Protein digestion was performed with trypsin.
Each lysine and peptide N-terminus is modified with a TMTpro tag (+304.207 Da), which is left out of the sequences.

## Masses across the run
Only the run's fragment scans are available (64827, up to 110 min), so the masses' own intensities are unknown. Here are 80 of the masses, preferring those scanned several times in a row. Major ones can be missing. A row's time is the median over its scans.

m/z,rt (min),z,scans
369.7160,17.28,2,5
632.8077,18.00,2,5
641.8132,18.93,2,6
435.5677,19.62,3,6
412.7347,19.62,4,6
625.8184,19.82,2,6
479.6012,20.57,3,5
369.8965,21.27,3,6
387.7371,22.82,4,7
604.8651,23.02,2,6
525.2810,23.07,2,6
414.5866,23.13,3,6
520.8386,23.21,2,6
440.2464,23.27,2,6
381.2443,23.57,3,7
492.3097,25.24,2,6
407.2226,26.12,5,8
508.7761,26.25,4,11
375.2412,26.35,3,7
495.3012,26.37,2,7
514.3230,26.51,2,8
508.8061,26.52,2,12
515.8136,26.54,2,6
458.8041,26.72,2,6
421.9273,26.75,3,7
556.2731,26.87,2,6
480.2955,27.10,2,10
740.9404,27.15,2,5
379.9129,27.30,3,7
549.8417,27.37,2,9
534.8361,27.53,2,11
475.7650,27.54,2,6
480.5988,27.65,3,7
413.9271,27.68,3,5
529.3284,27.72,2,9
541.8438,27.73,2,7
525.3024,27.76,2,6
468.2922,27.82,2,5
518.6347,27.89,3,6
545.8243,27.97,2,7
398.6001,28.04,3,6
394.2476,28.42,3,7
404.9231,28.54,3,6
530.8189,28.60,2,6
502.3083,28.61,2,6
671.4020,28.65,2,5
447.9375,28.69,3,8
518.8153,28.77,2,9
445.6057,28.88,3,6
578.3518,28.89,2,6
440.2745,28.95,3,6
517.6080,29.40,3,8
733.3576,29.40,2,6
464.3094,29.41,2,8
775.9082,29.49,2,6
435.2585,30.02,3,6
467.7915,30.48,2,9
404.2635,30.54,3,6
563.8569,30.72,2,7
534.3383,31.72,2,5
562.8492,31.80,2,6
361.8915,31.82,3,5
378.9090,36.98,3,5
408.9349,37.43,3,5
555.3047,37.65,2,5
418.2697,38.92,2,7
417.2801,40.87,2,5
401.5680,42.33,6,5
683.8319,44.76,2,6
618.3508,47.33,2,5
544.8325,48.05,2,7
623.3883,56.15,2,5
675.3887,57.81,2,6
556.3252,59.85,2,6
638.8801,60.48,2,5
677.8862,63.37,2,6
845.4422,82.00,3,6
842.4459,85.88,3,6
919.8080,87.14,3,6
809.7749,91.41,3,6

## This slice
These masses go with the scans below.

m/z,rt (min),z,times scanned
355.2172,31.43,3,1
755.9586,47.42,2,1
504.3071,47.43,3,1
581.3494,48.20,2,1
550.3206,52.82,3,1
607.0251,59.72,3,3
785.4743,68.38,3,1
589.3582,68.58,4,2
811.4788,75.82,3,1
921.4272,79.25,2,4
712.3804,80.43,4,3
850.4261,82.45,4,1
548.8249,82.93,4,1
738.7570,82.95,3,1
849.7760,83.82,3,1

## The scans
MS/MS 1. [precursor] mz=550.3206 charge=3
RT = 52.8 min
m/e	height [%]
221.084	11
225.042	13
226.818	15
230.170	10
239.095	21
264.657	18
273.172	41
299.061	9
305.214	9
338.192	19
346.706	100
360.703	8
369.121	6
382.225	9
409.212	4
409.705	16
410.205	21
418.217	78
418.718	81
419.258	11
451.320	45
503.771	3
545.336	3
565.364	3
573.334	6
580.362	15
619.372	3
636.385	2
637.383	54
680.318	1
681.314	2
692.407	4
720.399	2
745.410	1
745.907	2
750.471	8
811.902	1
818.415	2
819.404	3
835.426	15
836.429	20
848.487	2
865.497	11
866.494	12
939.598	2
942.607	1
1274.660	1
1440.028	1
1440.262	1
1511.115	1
Candidate: no peptide assigned

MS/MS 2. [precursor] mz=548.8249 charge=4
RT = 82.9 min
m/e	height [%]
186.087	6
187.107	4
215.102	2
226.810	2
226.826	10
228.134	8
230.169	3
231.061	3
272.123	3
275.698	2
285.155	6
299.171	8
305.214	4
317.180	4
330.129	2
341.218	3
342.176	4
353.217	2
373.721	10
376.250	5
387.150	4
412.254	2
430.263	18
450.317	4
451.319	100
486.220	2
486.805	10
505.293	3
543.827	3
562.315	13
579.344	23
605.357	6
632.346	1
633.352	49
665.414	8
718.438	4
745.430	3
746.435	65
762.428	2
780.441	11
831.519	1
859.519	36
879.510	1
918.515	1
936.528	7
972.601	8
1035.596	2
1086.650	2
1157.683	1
Candidate: AEGALLINAVGVDDVK
Confidence: near certain, 99%
Ion assignments:
internal NA: 186.087
internal VD-CO: 187.107
internal VD: 215.102
internal IN: 228.134
internal DD: 231.061
internal GVD: 272.123
y2++: 275.698
internal NAV: 285.155
internal INA: 299.171
intact tag: 305.214
internal VDD: 330.129
internal LIN: 341.218
internal NAVG: 342.176
b1: 376.250
internal GVDD: 387.150
internal LINA: 412.254
y1: 451.319
b2: 505.293
b3: 562.315
a4: 605.357
b4: 633.352
y3: 665.414
a5: 718.438
b5: 746.435
y4-H2O: 762.428
y4: 780.441
a6: 831.519
b6: 859.519
y5: 879.510
y6-H2O: 918.515
y6: 936.528
b7: 972.601
y7: 1035.596
b8: 1086.650
b9: 1157.683

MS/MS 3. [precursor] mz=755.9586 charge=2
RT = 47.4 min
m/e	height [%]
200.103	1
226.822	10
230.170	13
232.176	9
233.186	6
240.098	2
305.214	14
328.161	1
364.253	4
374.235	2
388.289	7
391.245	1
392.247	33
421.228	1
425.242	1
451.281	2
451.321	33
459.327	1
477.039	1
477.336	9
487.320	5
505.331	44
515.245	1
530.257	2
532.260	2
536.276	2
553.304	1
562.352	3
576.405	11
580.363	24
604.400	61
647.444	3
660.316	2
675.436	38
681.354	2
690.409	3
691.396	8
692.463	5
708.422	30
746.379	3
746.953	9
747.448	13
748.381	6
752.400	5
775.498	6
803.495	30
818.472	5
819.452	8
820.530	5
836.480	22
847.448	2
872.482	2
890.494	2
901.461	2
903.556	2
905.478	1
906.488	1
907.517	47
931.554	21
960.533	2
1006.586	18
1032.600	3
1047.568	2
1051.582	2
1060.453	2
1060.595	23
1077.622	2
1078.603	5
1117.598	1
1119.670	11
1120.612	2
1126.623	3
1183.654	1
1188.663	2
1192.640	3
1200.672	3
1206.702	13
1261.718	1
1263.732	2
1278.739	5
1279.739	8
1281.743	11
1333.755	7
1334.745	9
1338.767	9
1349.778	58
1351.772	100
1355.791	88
Candidate: SLVAQQEK
Confidence: near certain, 99%
Ion assignments:
internal AQ: 200.103
intact tag: 305.214
internal AQQ: 328.161
a1: 364.253
b1: 392.247
y1: 451.321
a2: 477.336
b2-H2O: 487.320
b2: 505.331
y2-H2O: 562.352
a3: 576.405
y2: 580.363
b3: 604.400
a4: 647.444
b4: 675.436
y3-H2O: 690.409
y3-NH3: 691.396
y3: 708.422
prec-H2O++: 746.953
prec-NH3++: 747.448
a5: 775.498
b5: 803.495
y4-H2O: 818.472
y4-NH3: 819.452
y4: 836.480
y5-NH3: 890.494
a6: 903.556
y5: 907.517
b6: 931.554
y6: 1006.586
a7: 1032.600
b7: 1060.595
y7: 1119.670

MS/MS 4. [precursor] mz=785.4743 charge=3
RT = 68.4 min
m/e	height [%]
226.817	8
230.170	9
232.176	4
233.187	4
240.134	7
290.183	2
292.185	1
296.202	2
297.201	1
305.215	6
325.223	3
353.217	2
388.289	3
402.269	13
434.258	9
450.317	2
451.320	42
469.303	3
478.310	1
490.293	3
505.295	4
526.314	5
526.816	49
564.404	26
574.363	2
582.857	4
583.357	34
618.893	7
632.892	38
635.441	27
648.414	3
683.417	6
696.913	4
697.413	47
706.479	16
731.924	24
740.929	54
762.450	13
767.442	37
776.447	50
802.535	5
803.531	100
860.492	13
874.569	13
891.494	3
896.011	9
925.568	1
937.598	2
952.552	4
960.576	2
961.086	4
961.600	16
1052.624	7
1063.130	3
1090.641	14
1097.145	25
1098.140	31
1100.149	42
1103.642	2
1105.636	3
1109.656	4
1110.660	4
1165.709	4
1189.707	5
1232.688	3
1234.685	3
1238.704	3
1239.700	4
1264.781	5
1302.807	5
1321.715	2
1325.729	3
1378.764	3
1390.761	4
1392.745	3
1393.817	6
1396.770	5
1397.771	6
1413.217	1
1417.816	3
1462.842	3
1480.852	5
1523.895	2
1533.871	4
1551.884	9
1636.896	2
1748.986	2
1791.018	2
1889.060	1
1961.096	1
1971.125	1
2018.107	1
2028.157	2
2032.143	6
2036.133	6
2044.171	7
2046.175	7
Candidate: EAKDLVESAPAALK
Confidence: near certain, 99%
Ion assignments:
internal APA: 240.134
intact tag: 305.215
internal PAAL: 353.217
y5++: 402.269
b1: 434.258
y1: 451.320
b3++: 469.303
b2: 505.295
b4++: 526.816
y2: 564.404
b5++: 583.357
b6++: 632.892
y3: 635.441
b7++: 697.413
y4: 706.479
b8-H2O++: 731.924
b8++: 740.929
b9-H2O++: 767.442
b9++: 776.447
y5: 803.531
b11++: 860.492
y6: 874.569
b12++: 896.011
y12++: 925.568
b3: 937.598
b13++: 952.552
y13++: 961.086
y7: 961.600
b4: 1052.624
y8: 1090.641
b5: 1165.709
y9: 1189.707
b6: 1264.781
y10: 1302.807
b7: 1393.817
y11: 1417.816
b8-H2O: 1462.842
b8: 1480.852
a9: 1523.895
b9-H2O: 1533.871
b9: 1551.884
b12: 1791.018

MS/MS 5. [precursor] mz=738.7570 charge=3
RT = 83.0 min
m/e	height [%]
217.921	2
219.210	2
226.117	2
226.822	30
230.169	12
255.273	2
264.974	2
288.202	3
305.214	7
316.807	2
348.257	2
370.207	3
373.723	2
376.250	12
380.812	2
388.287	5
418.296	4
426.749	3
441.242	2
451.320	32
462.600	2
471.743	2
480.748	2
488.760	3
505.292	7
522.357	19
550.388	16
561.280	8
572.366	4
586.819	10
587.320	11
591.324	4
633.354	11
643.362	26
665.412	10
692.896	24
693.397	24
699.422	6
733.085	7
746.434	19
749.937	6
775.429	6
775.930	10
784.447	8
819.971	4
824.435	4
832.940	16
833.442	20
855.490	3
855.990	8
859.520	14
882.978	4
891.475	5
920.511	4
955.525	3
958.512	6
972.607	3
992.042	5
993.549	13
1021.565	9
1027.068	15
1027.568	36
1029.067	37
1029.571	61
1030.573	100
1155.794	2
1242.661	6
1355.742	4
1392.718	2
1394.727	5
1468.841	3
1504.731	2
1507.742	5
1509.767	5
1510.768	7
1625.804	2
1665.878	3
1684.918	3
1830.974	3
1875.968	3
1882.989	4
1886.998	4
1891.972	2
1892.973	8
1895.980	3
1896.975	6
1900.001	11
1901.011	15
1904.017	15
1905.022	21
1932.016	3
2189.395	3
Compared with scan 2, this peptide measures about 21.98 Da heavier. Shared peaks include scan 2's b1, b2, b4, b5, b6, b7, y1 and y3. Shifted by that mass: that scan's y6 to 958.512.
Candidate: AEGALLINAVGVDDVK plus a sodium ion in place of a proton (+21.982 Da), site not determined
Confidence: very likely, 90%
Ion assignments:
intact tag: 305.214
a1: 348.257
b1: 376.250
y1: 451.320
b2: 505.292
y2: 550.388
b4: 633.354
y3: 665.412
prec-NH3+++: 733.085
b5: 746.434
y14++: 855.490
b6: 859.520
y6: 958.512
b7: 972.607
y9: 1242.661
y10: 1355.742
y11: 1468.841

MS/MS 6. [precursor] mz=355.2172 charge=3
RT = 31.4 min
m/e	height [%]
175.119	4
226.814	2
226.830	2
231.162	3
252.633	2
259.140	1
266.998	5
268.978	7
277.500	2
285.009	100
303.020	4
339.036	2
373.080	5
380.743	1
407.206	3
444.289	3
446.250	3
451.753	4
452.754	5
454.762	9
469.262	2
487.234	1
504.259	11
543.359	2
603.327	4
Candidate: unidentified

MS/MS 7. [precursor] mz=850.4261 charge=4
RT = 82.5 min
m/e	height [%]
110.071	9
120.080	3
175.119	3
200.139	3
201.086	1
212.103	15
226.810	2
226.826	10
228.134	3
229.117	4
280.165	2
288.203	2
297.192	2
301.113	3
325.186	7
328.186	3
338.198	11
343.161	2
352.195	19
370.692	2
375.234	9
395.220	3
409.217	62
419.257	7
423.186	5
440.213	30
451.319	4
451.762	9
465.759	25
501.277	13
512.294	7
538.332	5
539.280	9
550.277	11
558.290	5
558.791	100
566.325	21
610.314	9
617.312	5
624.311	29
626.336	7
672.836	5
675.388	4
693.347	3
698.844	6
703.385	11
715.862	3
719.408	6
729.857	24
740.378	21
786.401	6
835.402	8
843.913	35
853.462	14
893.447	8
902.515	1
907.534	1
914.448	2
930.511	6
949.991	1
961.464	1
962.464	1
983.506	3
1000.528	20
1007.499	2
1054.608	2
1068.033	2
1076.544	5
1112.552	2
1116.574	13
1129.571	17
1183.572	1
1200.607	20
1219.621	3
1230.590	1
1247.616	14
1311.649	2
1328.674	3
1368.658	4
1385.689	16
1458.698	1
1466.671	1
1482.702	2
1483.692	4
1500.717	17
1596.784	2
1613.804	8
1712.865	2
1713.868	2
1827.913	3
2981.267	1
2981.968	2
Candidate: NFHNLADMPNIDVIDGQAEFINNHSLR
Confidence: near certain, 99%
Ion assignments:
immonium H: 110.071
immonium F: 120.080
y1: 175.119
internal NL-CO: 200.139
internal AE: 201.086
internal PN: 212.103
internal NL: 228.134
internal ID: 229.117
y2: 288.203
internal DGQ: 301.113
internal PNI: 325.186
internal IDV: 328.186
internal NID: 343.161
b3++: 352.195
y6++: 370.692
y3: 375.234
b4++: 409.217
b1: 419.257
internal PNID: 440.213
b5++: 465.759
b6++: 501.277
y4: 512.294
a2: 538.332
internal PNIDV: 539.280
b7-NH3++: 550.277
b7++: 558.791
b2: 566.325
b8++: 624.311
y5: 626.336
b9++: 672.836
a3: 675.388
y12++: 693.347
b3: 703.385
b10++: 729.857
y6: 740.378
b11++: 786.401
b12-NH3++: 835.402
b12++: 843.913
y7: 853.462
b13++: 893.447
a5: 902.515
y16++: 914.448
b5: 930.511
b14++: 949.991
y8-NH3: 983.506
y8: 1000.528
b15++: 1007.499
y19-NH3++: 1068.033
y19++: 1076.544
y9-NH3: 1112.552
b7: 1116.574
y9: 1129.571
y10: 1200.607
a8: 1219.621
b8-NH3: 1230.590
b8: 1247.616
y11-NH3: 1311.649
y11: 1328.674
y12-NH3: 1368.658
y12: 1385.689
b10: 1458.698
y13-H2O: 1482.702
y13-NH3: 1483.692
y13: 1500.717
y14-NH3: 1596.784
y14: 1613.804
y15: 1712.865
y15 isotope: 1713.868

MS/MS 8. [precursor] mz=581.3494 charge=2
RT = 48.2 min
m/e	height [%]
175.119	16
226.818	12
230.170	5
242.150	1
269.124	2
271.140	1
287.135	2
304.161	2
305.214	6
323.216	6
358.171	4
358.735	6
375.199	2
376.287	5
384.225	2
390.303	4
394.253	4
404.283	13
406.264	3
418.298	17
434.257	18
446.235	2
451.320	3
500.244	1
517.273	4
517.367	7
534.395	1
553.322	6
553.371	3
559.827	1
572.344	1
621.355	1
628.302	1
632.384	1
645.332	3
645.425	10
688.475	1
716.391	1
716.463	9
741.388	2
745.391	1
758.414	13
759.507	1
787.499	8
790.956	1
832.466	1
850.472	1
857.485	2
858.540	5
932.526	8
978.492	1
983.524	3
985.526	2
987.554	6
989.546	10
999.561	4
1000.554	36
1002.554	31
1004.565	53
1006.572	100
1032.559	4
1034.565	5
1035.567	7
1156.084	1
Candidate: VLQAAAER
Confidence: near certain, 99%
Ion assignments:
y1: 175.119
internal QAA: 271.140
y2-NH3: 287.135
y2: 304.161
intact tag: 305.214
y3-NH3: 358.171
y3: 375.199
a1: 376.287
internal LQAA: 384.225
b1: 404.283
y4: 446.235
y5-NH3: 500.244
y5: 517.273
b2: 517.367
prec-H2O++: 572.344
y6-NH3: 628.302
y6: 645.332
b3: 645.425
b4: 716.463
y7-NH3: 741.388
y7: 758.414
a5: 759.507
b5: 787.499
b6: 858.540

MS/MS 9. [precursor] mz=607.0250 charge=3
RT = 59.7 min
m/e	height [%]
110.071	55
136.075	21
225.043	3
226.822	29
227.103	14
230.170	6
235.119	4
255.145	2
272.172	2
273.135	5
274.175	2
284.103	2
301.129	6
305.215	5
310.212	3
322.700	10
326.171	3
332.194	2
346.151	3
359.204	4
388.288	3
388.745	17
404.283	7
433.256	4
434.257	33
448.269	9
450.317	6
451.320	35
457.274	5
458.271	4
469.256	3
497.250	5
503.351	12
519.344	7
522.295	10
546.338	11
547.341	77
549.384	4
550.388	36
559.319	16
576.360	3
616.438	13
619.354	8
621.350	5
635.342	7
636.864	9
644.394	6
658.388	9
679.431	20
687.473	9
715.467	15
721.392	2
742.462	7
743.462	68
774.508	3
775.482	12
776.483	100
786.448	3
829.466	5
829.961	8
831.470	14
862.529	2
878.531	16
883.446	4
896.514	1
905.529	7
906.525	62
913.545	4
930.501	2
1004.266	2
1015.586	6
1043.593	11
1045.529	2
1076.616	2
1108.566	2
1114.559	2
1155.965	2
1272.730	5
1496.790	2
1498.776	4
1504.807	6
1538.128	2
Candidate: EIPVYHPEVK
Confidence: near certain, 99%
Ion assignments:
immonium H: 110.071
immonium Y: 136.075
internal PE: 227.103
internal HP: 235.119
internal YH-CO: 273.135
internal YH: 301.129
intact tag: 305.215
internal IPV: 310.212
internal PEV: 326.171
y4++: 388.745
b1: 434.257
y5-H2O++: 448.269
y1: 451.320
y5++: 457.274
internal PVYH: 497.250
a2: 519.344
b6++: 522.295
b2: 547.341
y2: 550.388
b8++: 635.342
y8++: 636.864
b3: 644.394
y3: 679.431
a4: 715.467
b4: 743.462
y4: 776.483
a5: 878.531
y5-NH3: 896.514
b5: 906.525
y5: 913.545
a6: 1015.586
b6: 1043.593
y8: 1272.730

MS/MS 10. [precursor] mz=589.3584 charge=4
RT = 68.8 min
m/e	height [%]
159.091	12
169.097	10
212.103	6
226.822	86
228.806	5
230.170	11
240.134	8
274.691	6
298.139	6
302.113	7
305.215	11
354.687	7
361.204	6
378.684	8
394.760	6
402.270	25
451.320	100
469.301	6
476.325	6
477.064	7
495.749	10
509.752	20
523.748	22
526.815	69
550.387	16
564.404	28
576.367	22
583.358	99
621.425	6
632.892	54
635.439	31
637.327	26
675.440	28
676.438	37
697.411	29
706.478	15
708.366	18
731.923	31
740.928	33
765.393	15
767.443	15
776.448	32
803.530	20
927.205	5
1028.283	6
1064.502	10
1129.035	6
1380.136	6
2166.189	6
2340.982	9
The same neutral mass as scan 4, in a different charge state and at about the same time. Shared peaks include scan 4's b8++, b9++, y1, y2, y3, y4, y5 and y5++.
Candidate: EAKDLVESAPAALK
Confidence: near certain, 99%
Ion assignments:
internal AP: 169.097
internal APA: 240.134
intact tag: 305.215
y5++: 402.270
y1: 451.320
b3++: 469.301
b4++: 526.815
y2: 564.404
b5++: 583.358
b6++: 632.892
y3: 635.439
b7++: 697.411
y4: 706.478
b8-H2O++: 731.923
b8++: 740.928
b9-H2O++: 767.443
b9++: 776.448
y5: 803.530

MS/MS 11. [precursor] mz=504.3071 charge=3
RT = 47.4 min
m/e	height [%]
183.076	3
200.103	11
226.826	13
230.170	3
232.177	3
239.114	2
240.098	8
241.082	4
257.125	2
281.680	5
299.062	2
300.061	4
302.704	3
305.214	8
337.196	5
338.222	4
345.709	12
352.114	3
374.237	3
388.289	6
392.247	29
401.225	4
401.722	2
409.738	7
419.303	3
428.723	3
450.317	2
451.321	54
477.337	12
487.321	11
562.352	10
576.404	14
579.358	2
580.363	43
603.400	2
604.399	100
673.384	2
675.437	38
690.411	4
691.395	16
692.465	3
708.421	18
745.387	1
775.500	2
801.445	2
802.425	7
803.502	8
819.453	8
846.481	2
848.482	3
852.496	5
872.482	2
Same neutral mass as scan 3, in a different charge state and at about the same time. The peaks in common include that scan's b1, b3, b4, b5, y1, y2 and y3.
Candidate: SLVAQQEK
Confidence: near certain, 99%
Ion assignments:
internal AQ: 200.103
internal QQ: 257.125
y2-H2O++: 281.680
intact tag: 305.214
y3-H2O++: 345.709
b1: 392.247
y4-H2O++: 409.738
y1: 451.321
a2: 477.337
b2-H2O: 487.321
y2-H2O: 562.352
a3: 576.404
y2: 580.363
b3: 604.399
b4: 675.437
y3-H2O: 690.411
y3-NH3: 691.395
y3: 708.421
a5: 775.500
b5: 803.502
y4-NH3: 819.453

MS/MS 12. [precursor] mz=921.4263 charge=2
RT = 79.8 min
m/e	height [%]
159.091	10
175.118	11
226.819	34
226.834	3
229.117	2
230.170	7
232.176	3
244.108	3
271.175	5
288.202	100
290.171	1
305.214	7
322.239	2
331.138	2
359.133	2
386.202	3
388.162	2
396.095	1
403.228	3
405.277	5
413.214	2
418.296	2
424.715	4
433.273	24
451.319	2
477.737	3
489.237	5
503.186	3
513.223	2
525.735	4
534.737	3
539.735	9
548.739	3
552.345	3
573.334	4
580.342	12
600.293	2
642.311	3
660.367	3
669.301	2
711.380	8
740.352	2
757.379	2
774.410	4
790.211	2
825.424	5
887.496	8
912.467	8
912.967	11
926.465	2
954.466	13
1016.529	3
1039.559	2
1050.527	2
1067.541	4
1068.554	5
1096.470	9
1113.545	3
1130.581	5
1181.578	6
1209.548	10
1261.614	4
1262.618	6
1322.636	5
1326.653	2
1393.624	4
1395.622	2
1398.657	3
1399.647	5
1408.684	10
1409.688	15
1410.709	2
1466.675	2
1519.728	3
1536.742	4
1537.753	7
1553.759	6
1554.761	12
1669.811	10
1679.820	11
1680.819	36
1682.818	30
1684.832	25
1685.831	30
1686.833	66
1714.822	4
Candidate: no peptide assigned
Part of the spectrum fits: QFMNELNSGLDLR, 2+, precursor 920.98. Ions: y1 175.118, y2 288.202, y3 403.228, y5 573.334, b2 580.342, y6 660.367, b3 711.380, y7 774.410, b4 825.424, y8 887.496, b5 954.466, y10 1130.581, y11 1261.614, y12 1408.684, b11 1553.759

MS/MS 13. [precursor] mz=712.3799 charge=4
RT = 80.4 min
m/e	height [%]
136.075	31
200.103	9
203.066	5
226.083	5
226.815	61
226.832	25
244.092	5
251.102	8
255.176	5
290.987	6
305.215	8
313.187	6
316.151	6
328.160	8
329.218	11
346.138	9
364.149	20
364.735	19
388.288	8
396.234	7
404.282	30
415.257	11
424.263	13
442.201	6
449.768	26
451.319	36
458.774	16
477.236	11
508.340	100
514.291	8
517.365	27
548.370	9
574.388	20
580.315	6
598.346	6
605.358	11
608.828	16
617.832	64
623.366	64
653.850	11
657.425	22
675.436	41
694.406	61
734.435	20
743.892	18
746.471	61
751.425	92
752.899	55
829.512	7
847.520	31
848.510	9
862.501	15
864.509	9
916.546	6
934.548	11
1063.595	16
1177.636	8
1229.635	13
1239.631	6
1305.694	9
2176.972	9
Candidate: VIGTATSENGAQAISDYLGAN[Deamidated]GK
Confidence: near certain, 99%
Ion assignments:
immonium Y: 136.075
internal AQ: 200.103
internal SD: 203.066
internal EN-H2O: 226.083
internal EN: 244.092
intact tag: 305.215
internal QAI: 313.187
internal ISD: 316.151
internal GAQA: 328.160
b1: 404.282
y1: 451.319
y2: 508.340
y7++: 514.291
b2: 517.365
b3: 574.388
y3-H2O: 605.358
y3: 623.366
b4-H2O: 657.425
b4: 675.436
y4: 694.406
b5: 746.471
y5: 751.425
b6-H2O: 829.512
b6: 847.520
y6: 864.509
b7-H2O: 916.546
b7: 934.548
b8: 1063.595
b9: 1177.636
y9: 1229.635
b11: 1305.694

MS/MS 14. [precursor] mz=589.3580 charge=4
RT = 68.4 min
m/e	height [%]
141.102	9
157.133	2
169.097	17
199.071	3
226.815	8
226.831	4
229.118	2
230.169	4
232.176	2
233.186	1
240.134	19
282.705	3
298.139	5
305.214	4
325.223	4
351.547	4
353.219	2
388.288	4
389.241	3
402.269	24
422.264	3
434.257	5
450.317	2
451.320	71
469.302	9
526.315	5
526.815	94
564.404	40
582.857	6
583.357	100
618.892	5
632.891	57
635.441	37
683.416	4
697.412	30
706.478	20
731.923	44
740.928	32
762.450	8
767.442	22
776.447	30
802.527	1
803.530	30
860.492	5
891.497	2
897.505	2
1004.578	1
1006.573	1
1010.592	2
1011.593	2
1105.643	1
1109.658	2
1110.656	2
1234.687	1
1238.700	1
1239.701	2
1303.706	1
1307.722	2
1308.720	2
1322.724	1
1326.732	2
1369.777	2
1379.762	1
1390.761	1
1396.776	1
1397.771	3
The same precursor as scan 10 and at about the same time. Shared peaks include that scan's b8++, b9++, y1, y2, y3, y4, y5 and y5++.
Candidate: EAKDLVESAPAALK
Confidence: near certain, 99%
Ion assignments:
internal AP-CO: 141.102
internal AP: 169.097
internal DL: 229.118
internal APA: 240.134
y2++: 282.705
intact tag: 305.214
internal PAAL: 353.219
y5++: 402.269
b1: 434.257
y1: 451.320
b3++: 469.302
b4++: 526.815
y2: 564.404
b5++: 583.357
b6++: 632.891
y3: 635.441
b7++: 697.412
y4: 706.478
b8-H2O++: 731.923
b8++: 740.928
b9-H2O++: 767.442
b9++: 776.447
y5: 803.530
b11++: 860.492

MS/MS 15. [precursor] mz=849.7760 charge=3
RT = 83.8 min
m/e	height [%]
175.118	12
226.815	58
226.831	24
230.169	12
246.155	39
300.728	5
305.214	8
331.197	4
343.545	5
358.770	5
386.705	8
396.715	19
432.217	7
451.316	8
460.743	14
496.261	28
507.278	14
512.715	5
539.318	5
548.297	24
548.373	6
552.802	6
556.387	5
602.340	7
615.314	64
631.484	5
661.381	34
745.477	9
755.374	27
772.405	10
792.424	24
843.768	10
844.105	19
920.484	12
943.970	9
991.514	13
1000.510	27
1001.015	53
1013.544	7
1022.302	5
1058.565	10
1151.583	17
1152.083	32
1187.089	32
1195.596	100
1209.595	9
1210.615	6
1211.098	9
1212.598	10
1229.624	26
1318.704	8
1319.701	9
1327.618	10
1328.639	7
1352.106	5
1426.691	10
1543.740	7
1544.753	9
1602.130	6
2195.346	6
Candidate: GADLMQALVDSELQPSRGQ[Deamidated]AR
Confidence: near certain, 98%
Ion assignments:
y1: 175.118
y2: 246.155
intact tag: 305.214
y7++: 386.705
y4: 432.217
y9++: 507.278
b3: 548.297
y11++: 615.314
b4: 661.381
y7-NH3: 755.374
y7: 772.405
b5: 792.424
prec-H2O+++: 843.768
prec-NH3+++: 844.105
b6: 920.484
y17++: 943.970
b7: 991.514
y18++: 1000.510
y18++ isotope: 1001.015
y9: 1013.544
b17++: 1058.565
b19++: 1151.583
b19++ isotope: 1152.083
b20++: 1187.089
y11-NH3: 1212.598
y11: 1229.624
b10: 1318.704
b10 isotope: 1319.701
y12-NH3: 1327.618
y13-NH3: 1426.691

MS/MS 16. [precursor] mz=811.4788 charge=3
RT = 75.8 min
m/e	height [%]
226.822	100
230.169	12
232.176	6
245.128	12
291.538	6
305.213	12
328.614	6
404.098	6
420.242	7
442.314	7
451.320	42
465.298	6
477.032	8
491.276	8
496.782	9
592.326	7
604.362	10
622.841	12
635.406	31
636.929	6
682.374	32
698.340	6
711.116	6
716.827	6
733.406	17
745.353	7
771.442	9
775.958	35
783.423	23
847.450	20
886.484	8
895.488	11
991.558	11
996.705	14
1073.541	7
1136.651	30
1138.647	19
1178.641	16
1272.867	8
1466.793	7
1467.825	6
Candidate: DALENPESYILKK
Confidence: near certain, 99%
Ion assignments:
intact tag: 305.213
b1: 420.242
y2++: 442.314
y1: 451.320
b2: 491.276
b3: 604.362
y5++: 636.929
b4: 733.406
b5: 847.450
b12++: 991.558
y3: 996.705
b7: 1073.541

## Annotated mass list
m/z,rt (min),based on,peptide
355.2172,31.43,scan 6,unlabelled
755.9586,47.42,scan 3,SLVAQQEK
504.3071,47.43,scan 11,SLVAQQEK
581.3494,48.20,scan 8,VLQAAAER
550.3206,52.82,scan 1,unlabelled
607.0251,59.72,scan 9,EIPVYHPEVK
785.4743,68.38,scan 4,EAKDLVESAPAALK
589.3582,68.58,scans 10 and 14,EAKDLVESAPAALK
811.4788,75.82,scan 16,DALENPESYILKK
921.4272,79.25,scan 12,unlabelled
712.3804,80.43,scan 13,VIGTATSENGAQAISDYLGAN[Deamidated]GK
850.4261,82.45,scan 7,NFHNLADMPNIDVIDGQAEFINNHSLR
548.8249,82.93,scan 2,AEGALLINAVGVDDVK
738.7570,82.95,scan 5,"AEGALLINAVGVDDVK and a sodium ion in place of a proton (+21.982 Da), position not fixed by the fragments"
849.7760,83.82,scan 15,GADLMQALVDSELQPSRGQ[Deamidated]AR